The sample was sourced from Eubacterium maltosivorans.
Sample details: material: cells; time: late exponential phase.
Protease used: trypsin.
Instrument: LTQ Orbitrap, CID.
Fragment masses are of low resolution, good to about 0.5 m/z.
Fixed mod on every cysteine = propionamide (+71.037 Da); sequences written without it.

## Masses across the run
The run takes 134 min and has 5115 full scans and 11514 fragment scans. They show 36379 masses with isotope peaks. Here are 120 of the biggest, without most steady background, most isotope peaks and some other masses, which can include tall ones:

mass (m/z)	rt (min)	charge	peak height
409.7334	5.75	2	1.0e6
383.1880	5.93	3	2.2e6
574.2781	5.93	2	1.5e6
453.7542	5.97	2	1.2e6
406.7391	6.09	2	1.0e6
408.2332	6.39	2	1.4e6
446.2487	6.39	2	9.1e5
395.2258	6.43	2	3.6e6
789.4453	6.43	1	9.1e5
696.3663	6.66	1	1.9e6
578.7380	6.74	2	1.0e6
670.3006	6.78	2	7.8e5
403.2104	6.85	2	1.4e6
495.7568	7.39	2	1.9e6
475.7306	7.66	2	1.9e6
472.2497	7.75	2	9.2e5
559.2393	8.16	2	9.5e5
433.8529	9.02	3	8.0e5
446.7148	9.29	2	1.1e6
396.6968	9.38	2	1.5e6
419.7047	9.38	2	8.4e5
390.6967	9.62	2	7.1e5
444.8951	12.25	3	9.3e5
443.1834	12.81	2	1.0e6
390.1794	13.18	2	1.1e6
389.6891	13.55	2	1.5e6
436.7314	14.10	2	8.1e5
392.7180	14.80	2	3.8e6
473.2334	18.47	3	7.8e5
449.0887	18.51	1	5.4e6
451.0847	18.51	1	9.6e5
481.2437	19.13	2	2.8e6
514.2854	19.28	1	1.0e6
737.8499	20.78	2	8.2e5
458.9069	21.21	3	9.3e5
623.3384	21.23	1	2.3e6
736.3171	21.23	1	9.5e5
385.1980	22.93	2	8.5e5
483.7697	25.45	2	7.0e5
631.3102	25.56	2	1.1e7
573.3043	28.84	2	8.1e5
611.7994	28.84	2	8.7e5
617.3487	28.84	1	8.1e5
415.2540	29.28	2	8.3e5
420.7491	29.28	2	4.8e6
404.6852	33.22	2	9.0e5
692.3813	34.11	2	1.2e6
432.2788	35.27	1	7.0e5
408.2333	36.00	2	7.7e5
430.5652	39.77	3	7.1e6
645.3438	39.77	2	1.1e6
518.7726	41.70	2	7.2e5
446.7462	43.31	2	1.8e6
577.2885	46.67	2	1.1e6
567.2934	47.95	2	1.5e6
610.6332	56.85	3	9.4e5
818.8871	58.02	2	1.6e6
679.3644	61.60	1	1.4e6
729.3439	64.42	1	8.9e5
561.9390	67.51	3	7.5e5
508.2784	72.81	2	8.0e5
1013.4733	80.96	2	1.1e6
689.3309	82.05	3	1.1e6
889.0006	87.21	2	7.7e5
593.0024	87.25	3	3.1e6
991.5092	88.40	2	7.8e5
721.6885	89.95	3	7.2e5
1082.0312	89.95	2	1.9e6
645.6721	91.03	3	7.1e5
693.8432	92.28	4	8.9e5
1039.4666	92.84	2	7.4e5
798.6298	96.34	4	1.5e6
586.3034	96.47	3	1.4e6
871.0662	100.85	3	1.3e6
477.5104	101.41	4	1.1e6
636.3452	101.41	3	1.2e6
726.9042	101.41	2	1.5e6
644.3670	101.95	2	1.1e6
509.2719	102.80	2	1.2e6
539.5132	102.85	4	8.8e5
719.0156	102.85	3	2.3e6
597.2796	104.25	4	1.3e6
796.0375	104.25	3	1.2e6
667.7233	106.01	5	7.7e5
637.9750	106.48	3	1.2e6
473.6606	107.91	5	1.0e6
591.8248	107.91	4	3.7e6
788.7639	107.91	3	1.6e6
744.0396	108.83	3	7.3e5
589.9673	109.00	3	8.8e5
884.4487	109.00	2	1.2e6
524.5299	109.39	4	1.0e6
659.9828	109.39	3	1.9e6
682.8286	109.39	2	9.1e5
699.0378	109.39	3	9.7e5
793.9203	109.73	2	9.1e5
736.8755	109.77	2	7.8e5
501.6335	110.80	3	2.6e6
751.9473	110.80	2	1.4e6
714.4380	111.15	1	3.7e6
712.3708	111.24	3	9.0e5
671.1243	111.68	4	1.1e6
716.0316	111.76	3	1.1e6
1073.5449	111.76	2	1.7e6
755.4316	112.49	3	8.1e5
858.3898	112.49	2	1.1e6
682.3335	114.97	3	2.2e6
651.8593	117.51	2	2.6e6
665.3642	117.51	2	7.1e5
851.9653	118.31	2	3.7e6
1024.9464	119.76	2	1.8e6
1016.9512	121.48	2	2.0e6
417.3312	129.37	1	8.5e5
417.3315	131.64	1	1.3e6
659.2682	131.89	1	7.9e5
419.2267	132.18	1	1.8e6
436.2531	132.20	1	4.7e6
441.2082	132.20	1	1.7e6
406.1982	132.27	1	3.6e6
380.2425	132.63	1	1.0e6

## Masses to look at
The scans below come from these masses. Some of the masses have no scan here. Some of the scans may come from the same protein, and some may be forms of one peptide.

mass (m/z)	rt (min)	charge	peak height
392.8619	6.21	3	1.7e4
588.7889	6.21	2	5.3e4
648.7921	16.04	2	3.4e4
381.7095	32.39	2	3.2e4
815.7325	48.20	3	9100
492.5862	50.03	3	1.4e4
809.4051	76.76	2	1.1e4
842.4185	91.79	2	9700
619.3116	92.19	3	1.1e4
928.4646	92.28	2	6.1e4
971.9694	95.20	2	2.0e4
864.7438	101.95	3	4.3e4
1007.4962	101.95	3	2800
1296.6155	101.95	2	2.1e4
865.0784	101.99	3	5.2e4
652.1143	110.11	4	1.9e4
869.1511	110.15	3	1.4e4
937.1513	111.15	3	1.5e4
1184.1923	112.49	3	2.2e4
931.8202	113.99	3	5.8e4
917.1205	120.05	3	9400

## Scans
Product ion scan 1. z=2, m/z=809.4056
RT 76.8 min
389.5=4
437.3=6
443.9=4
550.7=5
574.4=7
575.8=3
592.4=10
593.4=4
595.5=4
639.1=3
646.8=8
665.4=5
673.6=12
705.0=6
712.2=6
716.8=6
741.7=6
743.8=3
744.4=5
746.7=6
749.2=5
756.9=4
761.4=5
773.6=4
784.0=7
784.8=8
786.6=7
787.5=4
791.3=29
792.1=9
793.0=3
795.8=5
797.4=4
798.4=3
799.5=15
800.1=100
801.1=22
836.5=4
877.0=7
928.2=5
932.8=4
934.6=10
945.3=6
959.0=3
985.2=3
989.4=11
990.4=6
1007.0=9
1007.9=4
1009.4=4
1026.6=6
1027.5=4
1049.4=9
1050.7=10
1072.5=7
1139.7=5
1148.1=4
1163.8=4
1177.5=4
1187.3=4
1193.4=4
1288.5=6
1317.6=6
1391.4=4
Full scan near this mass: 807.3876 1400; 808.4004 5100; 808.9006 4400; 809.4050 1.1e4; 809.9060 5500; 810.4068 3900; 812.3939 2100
Peak assignments: 574.4 (y5); 673.6 (y6); 761.4 (b8); 786.6 (y7); 787.5 (y7 isotope); 800.1 (precursor-H2O++); 1026.6 (b11-H2O); 1072.5 (y10)
Proposed peptide: NAGSTDSQAIVDALQK [0.99]
Source protein: Amino acid-binding protein (CPZ25_019040, A0A4P9CEZ6)

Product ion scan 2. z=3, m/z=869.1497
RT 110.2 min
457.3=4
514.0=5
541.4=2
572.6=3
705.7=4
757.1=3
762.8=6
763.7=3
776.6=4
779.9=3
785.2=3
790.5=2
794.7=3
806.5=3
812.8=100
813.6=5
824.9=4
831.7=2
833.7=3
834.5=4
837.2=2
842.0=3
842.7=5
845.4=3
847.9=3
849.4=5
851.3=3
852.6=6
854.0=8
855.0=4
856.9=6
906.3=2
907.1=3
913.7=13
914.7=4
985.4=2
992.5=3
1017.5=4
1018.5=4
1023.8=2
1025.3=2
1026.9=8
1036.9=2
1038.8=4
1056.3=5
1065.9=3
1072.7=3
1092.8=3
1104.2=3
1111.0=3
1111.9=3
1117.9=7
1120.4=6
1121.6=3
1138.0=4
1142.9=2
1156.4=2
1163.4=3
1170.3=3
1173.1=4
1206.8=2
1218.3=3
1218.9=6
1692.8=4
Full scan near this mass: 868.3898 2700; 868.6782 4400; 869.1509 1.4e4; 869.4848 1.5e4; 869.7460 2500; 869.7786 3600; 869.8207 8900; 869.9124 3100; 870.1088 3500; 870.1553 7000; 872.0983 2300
Peak assignments: 757.1 (y13++); 790.5 (b15++); 794.7 (b8); 812.8 (y22+++); 913.7 (y8); 914.7 (y8 isotope); 1206.8 (b12); 1218.3 (y22++); 1692.8 (b16)
Proposed peptide: GLPVEGLKAEVIEEDIPIKESALR [0.90]
Source protein: Electron transfer flavoprotein alpha/beta-subunit N-terminal domain-containing protein (CPZ25_012180, A0A4P9C9C7)

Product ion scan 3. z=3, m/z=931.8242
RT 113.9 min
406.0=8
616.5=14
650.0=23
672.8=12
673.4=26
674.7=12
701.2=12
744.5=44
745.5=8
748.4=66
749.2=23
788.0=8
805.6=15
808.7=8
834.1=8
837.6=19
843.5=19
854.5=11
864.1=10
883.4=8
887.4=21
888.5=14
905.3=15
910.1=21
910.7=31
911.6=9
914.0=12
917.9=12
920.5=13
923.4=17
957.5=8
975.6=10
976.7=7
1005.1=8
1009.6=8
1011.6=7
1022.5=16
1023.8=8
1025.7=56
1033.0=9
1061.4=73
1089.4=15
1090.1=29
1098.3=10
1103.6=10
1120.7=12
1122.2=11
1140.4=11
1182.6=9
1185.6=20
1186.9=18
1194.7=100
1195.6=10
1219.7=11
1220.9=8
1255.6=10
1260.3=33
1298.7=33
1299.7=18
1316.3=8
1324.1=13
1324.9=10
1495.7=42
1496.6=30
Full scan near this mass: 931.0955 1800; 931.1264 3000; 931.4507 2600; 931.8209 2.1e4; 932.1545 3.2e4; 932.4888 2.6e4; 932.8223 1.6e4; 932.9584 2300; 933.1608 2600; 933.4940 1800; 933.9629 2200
Peak assignments: 406.0 (y3); 616.5 (y5); 650.0 (b11++); 673.4 (y6); 744.5 (y7); 745.5 (y7 isotope); 748.4 (y13++); 837.6 (b14++); 843.5 (y8); 910.1 (b15-H2O++); 923.4 (b8); 957.5 (y9); 1022.5 (b9); 1025.7 (b17++); 1061.4 (b18++); 1103.6 (y10-NH3); 1120.7 (y10); 1185.6 (b10); 1194.7 (b21++); 1260.3 (b22++); 1298.7 (b11); 1299.7 (b11 isotope); 1324.1 (b23++); 1495.7 (y13); 1496.6 (y13 isotope)
Proposed peptide: IKELNPEVVYIPDYYNVAGPIMQK [0.99]
Source protein: Amino acid-binding protein (CPZ25_019040, A0A4P9CEZ6)

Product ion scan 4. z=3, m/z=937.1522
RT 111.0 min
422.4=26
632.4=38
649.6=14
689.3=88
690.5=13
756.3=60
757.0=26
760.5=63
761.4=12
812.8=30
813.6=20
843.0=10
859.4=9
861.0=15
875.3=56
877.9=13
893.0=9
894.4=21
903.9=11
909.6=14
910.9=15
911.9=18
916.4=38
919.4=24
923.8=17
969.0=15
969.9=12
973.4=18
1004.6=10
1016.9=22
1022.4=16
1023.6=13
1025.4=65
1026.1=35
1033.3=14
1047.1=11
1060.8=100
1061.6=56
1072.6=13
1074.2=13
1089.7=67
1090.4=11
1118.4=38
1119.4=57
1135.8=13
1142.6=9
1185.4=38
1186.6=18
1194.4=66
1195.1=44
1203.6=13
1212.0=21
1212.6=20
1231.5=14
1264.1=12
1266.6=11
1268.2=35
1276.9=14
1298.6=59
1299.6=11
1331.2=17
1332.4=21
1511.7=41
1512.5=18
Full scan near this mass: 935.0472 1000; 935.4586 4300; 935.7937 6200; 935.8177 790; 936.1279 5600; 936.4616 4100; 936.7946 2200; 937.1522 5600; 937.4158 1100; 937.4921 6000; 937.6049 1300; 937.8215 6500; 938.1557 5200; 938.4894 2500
Relative to scan 3, the neutral mass is about 15.98 Da heavier. Shared peaks include that scan's b9, b11, b17++ and b21++. Shifted by that mass, divided by the ion's charge: scan 3's b22++ to 1268.2, b23++ to 1332.4, y5 to 632.4, y6 to 689.3, y7 to 760.5.
Peak assignments: 632.4 (y5); 689.3 (y6); 690.5 (y6 isotope); 756.3 (y13++ or b13++); 760.5 (y7); 761.4 (y7 isotope); 812.8 (y14++); 859.4 (y8); 894.4 (y15++); 919.4 (b15++); 973.4 (y9); 1004.6 (b9-H2O); 1022.4 (b9); 1023.6 (b9 isotope); 1025.4 (b17++); 1060.8 (b18++); 1089.7 (b19++); 1118.4 (y10-H2O); 1194.4 (b21++); 1268.2 (b22++); 1298.6 (b11); 1332.4 (b23++); 1511.7 (y13); 1512.5 (y13 isotope)
Proposed peptide: IKELNPEVVYIPDYYNVAGPIM(+15.99)QK [0.99]
Source protein: Amino acid-binding protein (CPZ25_019040, A0A4P9CEZ6)

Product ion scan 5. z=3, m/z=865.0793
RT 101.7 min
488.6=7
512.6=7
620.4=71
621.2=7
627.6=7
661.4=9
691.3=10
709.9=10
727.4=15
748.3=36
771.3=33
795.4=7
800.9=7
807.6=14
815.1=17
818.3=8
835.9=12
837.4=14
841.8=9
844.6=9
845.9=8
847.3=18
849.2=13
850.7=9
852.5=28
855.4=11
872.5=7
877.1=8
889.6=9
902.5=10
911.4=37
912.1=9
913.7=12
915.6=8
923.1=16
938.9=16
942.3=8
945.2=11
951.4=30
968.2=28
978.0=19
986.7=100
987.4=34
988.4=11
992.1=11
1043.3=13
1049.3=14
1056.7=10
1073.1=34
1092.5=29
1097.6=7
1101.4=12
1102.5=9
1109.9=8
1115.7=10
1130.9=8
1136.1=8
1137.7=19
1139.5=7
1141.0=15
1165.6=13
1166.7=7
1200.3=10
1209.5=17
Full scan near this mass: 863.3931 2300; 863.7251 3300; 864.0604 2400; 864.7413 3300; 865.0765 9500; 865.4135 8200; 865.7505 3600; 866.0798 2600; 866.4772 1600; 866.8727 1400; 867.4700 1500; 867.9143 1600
Peak assignments: 620.4 (y5); 621.2 (y5 isotope); 691.3 (y6); 748.3 (y7); 771.3 (b7); 855.4 (b8-NH3); 872.5 (b8); 911.4 (y18++); 923.1 (b18++); 951.4 (b19++ or b9-H2O); 968.2 (y19++); 986.7 (b20++); 1073.1 (y21++); 1092.5 (b22++); 1136.1 (b23++); 1139.5 (b11-H2O); 1209.5 (b24++)
Proposed peptide: SDNMPILTPTSTAADVTEGAPNSFR via the M+1 peak [0.90]
Source protein: Amino acid-binding protein (CPZ25_019040, A0A4P9CEZ6)

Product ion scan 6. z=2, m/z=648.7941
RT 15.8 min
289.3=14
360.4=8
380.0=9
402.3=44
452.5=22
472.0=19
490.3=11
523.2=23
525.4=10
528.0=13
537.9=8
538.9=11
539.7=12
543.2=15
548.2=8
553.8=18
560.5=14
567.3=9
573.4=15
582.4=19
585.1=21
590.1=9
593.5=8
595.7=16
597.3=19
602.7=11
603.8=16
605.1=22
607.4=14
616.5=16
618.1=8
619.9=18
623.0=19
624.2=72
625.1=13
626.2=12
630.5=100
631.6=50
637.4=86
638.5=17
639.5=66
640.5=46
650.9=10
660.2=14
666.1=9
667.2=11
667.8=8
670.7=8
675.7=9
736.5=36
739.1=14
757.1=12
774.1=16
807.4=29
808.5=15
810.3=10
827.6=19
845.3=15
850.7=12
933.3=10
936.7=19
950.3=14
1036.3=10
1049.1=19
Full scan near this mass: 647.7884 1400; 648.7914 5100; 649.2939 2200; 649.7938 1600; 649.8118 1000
Peak assignments: 289.3 (y2); 490.3 (b5); 523.2 (y4); 543.2 (b6-H2O); 637.4 (y5); 638.5 (y5 isotope); 639.5 (precursor-H2O++); 660.2 (b7); 736.5 (y6); 807.4 (y7); 808.5 (y7 isotope); 845.3 (b9); 936.7 (y8)
Proposed peptide: GDSTEAVNAYNR [0.99]
Source protein: Amino acid-binding protein (CPZ25_019040, A0A4P9CEZ6)

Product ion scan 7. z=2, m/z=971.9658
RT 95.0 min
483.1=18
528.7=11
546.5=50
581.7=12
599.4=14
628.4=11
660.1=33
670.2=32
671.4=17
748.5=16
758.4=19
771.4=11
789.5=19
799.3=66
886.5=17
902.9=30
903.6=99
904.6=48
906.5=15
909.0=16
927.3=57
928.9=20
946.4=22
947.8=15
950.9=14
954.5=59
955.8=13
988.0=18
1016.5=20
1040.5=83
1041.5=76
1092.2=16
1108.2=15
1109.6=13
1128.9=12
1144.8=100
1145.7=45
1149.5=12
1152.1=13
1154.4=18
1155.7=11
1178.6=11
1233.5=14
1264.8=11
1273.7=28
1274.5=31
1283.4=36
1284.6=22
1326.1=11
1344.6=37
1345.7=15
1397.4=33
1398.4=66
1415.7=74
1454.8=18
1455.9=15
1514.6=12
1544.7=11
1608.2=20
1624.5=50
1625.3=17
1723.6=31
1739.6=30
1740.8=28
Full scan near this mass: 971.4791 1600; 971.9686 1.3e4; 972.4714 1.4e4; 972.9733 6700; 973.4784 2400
Peak assignments: 546.5 (y6); 599.4 (b6); 628.4 (y12-H2O++); 660.1 (y7); 670.2 (b7); 671.4 (b7 isotope); 771.4 (a8 or y8-H2O); 789.5 (y8); 799.3 (b8); 903.6 (y9); 904.6 (y9 isotope); 927.3 (b9); 1016.5 (y10); 1040.5 (b10); 1144.8 (y11); 1145.7 (y11 isotope); 1154.4 (b11); 1273.7 (y12); 1283.4 (b12); 1284.6 (b12 isotope); 1344.6 (y13); 1345.7 (y13 isotope); 1397.4 (b13); 1415.7 (y14); 1454.8 (b14); 1455.9 (b14 isotope); 1624.5 (b16); 1739.6 (b17)
Proposed peptide: N(+0.98)GIELAAEQINENGGIDGK [0.95]
Source protein: Amino acid-binding protein (CPZ25_019040, A0A4P9CEZ6)

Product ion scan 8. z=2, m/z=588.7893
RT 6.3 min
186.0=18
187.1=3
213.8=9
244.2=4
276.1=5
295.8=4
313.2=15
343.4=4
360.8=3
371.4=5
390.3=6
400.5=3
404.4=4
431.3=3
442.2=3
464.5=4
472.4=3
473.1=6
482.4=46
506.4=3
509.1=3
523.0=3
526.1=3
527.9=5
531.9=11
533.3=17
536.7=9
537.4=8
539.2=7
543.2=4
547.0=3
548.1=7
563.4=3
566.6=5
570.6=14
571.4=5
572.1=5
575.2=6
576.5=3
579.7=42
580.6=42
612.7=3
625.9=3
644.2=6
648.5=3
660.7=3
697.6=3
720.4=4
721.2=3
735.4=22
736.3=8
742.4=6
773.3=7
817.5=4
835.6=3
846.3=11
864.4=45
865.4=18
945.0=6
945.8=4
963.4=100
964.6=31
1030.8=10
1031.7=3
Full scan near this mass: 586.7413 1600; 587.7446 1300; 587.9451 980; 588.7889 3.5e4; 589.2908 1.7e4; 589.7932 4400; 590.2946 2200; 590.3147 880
Peak assignments: 186.0 (a2); 213.8 (b2); 276.1 (y2); 313.2 (b3); 404.4 (y3); 442.2 (b4); 482.4 (y8++); 531.9 (y9++); 533.3 (y4); 579.7 (precursor-H2O++); 644.2 (b6); 735.4 (y6); 736.3 (y6 isotope); 773.3 (b7); 846.3 (y7-H2O); 864.4 (y7); 865.4 (y7 isotope); 963.4 (y8)
Proposed peptide: NVVESDEKEK [0.99]
Source protein: 3-dehydroquinate synthase (aroB, A0A4P9CDT7)

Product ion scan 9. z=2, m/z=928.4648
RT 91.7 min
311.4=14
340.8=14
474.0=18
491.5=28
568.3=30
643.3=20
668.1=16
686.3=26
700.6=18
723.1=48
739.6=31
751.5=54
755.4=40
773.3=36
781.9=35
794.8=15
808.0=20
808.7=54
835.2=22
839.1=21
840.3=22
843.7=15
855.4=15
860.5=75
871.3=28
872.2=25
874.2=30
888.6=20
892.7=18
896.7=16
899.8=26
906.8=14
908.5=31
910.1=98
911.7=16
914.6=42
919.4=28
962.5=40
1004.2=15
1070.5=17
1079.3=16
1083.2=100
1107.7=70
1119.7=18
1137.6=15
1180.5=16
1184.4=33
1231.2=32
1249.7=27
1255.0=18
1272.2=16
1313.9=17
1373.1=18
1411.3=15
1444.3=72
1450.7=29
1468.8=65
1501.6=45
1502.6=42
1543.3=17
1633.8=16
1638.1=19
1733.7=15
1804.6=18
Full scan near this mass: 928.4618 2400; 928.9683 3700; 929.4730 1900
Peak assignments: 723.1 (y14++); 739.6 (y7); 751.5 (y15++); 755.4 (b8-H2O); 773.3 (b8); 808.0 (y16++); 919.4 (precursor-H2O++); 1083.2 (y11); 1184.4 (y12); 1444.3 (y14); 1450.7 (b15-H2O); 1468.8 (b15); 1501.6 (y15); 1502.6 (y15 isotope)
Proposed peptide: IGALGPYTGDTAMYGVAAK [0.99]
Source protein: Amino acid-binding protein (CPZ25_019040, A0A4P9CEZ6)

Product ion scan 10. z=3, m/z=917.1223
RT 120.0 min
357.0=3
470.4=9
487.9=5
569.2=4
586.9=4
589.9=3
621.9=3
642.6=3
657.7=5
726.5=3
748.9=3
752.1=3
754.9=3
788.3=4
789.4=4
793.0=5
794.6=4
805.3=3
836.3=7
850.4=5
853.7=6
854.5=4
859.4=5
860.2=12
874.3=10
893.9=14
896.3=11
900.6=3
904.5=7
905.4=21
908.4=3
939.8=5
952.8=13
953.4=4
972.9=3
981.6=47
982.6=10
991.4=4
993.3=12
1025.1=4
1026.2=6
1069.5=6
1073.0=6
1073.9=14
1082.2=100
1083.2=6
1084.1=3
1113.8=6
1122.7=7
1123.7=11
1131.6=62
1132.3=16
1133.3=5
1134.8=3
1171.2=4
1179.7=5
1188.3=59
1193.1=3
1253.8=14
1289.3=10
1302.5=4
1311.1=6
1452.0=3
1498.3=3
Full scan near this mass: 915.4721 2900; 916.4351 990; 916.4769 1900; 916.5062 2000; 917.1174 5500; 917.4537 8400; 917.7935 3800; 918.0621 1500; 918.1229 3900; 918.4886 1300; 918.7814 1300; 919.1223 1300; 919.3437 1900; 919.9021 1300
Peak assignments: 470.4 (b5-H2O); 569.2 (b6-H2O); 788.3 (b8); 794.6 (y7); 860.2 (y25+++ or b18-H2O++); 874.3 (y16++); 896.3 (b19-H2O++); 905.4 (b19++); 952.8 (y18++); 981.6 (y19++); 1025.1 (y20++); 1082.2 (y21++); 1131.6 (y22++); 1188.3 (y23++); 1253.8 (y24++ or b13); 1289.3 (y25++)
Proposed peptide: TAAMLVNSGSAYSQGLADAFKATFEAK [0.90]
Source protein: Amino acid-binding protein (CPZ25_019040, A0A4P9CEZ6)

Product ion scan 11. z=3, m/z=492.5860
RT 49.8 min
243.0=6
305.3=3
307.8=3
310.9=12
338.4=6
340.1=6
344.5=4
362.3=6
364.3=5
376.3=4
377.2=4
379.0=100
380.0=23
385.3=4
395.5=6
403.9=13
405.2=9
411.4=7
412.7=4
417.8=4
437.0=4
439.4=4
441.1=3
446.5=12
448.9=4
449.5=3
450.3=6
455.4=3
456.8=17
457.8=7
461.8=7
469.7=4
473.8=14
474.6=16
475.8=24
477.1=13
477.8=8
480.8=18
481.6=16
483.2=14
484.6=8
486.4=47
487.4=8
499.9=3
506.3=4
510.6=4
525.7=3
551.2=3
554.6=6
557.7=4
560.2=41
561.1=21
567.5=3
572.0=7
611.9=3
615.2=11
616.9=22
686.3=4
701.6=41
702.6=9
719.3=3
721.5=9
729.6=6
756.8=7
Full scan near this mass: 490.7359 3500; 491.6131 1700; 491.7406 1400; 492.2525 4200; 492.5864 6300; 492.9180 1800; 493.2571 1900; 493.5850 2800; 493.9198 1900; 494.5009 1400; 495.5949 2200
Peak assignments: no ion series assigned
Proposed peptide: none found

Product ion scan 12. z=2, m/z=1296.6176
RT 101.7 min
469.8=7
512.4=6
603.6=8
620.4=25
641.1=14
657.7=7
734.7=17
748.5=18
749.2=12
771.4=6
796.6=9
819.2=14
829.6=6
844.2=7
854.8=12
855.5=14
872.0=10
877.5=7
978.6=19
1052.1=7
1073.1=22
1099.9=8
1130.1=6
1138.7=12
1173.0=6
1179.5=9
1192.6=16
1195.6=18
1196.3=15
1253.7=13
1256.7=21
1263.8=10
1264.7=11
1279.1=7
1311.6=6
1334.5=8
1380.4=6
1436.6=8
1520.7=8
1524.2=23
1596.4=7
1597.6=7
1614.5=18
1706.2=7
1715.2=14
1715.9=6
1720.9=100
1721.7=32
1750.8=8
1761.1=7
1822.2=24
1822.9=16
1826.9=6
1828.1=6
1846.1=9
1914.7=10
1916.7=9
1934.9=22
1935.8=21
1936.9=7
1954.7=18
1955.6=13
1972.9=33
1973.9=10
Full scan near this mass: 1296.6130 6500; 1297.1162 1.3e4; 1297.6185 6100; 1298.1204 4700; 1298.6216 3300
Peak assignments: 620.4 (y5); 748.5 (y7); 771.4 (b7); 855.5 (b8-NH3); 877.5 (y8); 978.6 (y9); 1073.1 (y21++); 1138.7 (y22++); 1192.6 (y11); 1195.6 (y23++); 1263.8 (y12); 1311.6 (b13-H2O); 1334.5 (y13); 1715.9 (b17); 1720.9 (y17); 1721.7 (y17 isotope); 1822.2 (y18); 1826.9 (b18-H2O); 1934.9 (y19); 1935.8 (y19 isotope); 1972.9 (b20); 1973.9 (b20 isotope)
Proposed peptide: SDNMPILTPTSTAADVTEGAPNSFR [0.99]
Source protein: Amino acid-binding protein (CPZ25_019040, A0A4P9CEZ6)

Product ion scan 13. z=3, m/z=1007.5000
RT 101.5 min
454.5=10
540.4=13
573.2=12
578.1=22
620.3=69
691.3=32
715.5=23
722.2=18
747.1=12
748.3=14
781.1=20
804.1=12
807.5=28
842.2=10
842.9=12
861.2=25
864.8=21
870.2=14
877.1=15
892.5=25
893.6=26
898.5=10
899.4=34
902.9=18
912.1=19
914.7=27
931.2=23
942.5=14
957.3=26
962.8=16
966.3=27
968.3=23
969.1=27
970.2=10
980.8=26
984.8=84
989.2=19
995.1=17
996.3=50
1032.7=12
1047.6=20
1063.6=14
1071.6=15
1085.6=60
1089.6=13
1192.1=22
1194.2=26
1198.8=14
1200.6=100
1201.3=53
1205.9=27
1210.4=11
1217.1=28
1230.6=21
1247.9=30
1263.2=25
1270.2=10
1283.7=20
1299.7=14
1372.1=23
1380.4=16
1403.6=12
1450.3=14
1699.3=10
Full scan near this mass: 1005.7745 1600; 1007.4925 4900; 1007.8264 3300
Peak assignments: 620.3 (y5); 691.3 (y6); 748.3 (y7); 861.2 (y17++); 914.7 (b18++); 931.2 (y27+++); 968.3 (y19++); 969.1 (y28+++); 1085.6 (b10); 1198.8 (b11); 1200.6 (b24++); 1299.7 (b12)
Proposed peptide: DLAKSDNMPILTPTSTAADVTEGAPNSFR via the M+1 peak [0.90]
Source protein: Amino acid-binding protein (CPZ25_019040, A0A4P9CEZ6)

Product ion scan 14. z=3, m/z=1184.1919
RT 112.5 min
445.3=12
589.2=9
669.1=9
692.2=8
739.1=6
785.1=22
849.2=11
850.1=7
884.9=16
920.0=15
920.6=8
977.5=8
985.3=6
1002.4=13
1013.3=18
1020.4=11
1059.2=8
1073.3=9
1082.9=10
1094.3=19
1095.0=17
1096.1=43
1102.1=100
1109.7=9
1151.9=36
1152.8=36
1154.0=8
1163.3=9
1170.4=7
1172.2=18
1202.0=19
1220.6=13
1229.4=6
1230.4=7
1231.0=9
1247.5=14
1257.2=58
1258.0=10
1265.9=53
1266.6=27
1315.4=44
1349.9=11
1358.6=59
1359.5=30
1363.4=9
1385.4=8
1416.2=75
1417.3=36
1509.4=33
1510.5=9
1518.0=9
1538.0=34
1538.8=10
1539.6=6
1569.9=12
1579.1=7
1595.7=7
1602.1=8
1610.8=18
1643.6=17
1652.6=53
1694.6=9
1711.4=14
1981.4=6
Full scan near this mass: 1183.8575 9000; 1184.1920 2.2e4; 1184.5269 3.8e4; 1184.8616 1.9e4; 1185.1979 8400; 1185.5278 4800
Peak assignments: 692.2 (y12++); 785.1 (y14++); 849.2 (y15++); 884.9 (y16++); 920.0 (y17++); 977.5 (y18++); 985.3 (y9-NH3); 1002.4 (y9); 1013.3 (y19++); 1020.4 (b10); 1073.3 (y10); 1082.9 (y30+++); 1094.3 (y20++); 1102.1 (y31+++); 1151.9 (y21++); 1202.0 (y22++); 1220.6 (y11); 1229.4 (b12-H2O); 1247.5 (b12); 1265.9 (y23++); 1315.4 (y24++); 1358.6 (y25++); 1416.2 (y26++); 1509.4 (y27++); 1538.0 (y28++); 1595.7 (y29++); 1652.6 (y31++)
Proposed peptide: FVGGDGWDSVQVDYADAAQGQYFANHYAADSPK via the M+1 peak [0.45]; FVGGDGWDSVQVDYADAAQGQ(+0.98)YFANHYAADSPK [0.25]; FVGGDGWDSVQVDYADAAQ(+0.98)GQYFANHYAADSPK [0.15]
Source protein: Amino acid-binding protein (CPZ25_019040, A0A4P9CEZ6)

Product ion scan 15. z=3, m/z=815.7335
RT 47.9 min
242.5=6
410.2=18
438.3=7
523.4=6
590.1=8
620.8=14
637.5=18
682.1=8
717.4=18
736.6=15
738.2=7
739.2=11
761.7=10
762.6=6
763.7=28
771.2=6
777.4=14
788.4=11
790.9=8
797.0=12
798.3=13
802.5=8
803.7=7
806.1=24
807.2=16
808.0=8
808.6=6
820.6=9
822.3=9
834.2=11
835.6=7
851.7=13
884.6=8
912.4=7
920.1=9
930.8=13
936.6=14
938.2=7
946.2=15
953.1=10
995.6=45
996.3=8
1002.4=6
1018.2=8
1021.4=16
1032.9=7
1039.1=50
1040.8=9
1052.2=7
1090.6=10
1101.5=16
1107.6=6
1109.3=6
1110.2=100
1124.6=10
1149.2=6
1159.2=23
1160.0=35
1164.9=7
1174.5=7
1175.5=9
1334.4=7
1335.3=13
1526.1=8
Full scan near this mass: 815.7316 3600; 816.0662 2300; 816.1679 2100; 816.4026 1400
Relative to scan 6, the neutral mass is about 1148.61 Da heavier. The peaks in common include scan 6's y4, y5, y6 and y8.
Peak assignments: 438.3 (b4-H2O); 523.4 (y4); 637.5 (y5); 736.6 (y6); 763.7 (y14++); 788.4 (b7-NH3); 936.6 (y8); 946.2 (y17++); 953.1 (b18-H2O++); 995.6 (y18++); 1021.4 (b9); 1107.6 (y10-NH3); 1124.6 (y10); 1159.2 (y21++); 1526.1 (y14)
Proposed peptide: KVEVVSYDTKGDSTEAVNAYNR [0.99]
Source protein: Amino acid-binding protein (CPZ25_019040, A0A4P9CEZ6)

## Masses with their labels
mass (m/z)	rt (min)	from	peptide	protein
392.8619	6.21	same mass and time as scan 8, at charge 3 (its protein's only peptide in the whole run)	NVVESDEKEK	aroB (rests on one peptide)
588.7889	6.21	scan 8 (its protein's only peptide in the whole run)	NVVESDEKEK	aroB (rests on one peptide)
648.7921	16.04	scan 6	GDSTEAVNAYNR	Amino acid-binding protein (A0A4P9CEZ6)
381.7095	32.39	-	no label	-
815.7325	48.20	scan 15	KVEVVSYDTKGDSTEAVNAYNR	Amino acid-binding protein (A0A4P9CEZ6)
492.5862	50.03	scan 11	no label	-
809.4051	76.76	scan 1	NAGSTDSQAIVDALQK	Amino acid-binding protein (A0A4P9CEZ6)
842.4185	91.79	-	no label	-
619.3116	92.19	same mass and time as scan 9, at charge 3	IGALGPYTGDTAMYGVAAK	Amino acid-binding protein (A0A4P9CEZ6)
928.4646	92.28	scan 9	IGALGPYTGDTAMYGVAAK	Amino acid-binding protein (A0A4P9CEZ6)
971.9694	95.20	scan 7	N(+0.98)GIELAAEQINENGGIDGK	Amino acid-binding protein (A0A4P9CEZ6)
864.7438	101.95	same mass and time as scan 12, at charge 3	SDNMPILTPTSTAADVTEGAPNSFR	Amino acid-binding protein (A0A4P9CEZ6)
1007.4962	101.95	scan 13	DLAKSDNMPILTPTSTAADVTEGAPNSFR via the M+1 peak	Amino acid-binding protein (A0A4P9CEZ6)
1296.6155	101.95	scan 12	SDNMPILTPTSTAADVTEGAPNSFR	Amino acid-binding protein (A0A4P9CEZ6)
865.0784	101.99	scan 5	SDNMPILTPTSTAADVTEGAPNSFR via the M+1 peak	Amino acid-binding protein (A0A4P9CEZ6)
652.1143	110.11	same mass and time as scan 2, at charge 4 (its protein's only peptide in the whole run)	GLPVEGLKAEVIEEDIPIKESALR	Electron transfer flavoprotein alpha/beta-subunit N-terminal domain-containing protein (A0A4P9C9C7) (rests on one peptide)
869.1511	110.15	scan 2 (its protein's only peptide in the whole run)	GLPVEGLKAEVIEEDIPIKESALR	Electron transfer flavoprotein alpha/beta-subunit N-terminal domain-containing protein (A0A4P9C9C7) (rests on one peptide)
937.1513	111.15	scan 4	IKELNPEVVYIPDYYNVAGPIM(+15.99)QK	Amino acid-binding protein (A0A4P9CEZ6)
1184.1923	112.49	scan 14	FVGGDGWDSVQVDYADAAQGQYFANHYAADSPK via the M+1 peak (modification uncertain)	Amino acid-binding protein (A0A4P9CEZ6)
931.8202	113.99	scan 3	IKELNPEVVYIPDYYNVAGPIMQK	Amino acid-binding protein (A0A4P9CEZ6)
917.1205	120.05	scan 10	TAAMLVNSGSAYSQGLADAFKATFEAK	Amino acid-binding protein (A0A4P9CEZ6)

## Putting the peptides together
- Scans 1, 3, 4, 5, 6, 7, 9, 10, 12, 13, 14 and 15: 10 peptides of Amino acid-binding protein (CPZ25_019040, A0A4P9CEZ6). These scans cover residues 38-97, 121-149, 177-203, 227-250, 260-292 and 330-345 of its 388 residues.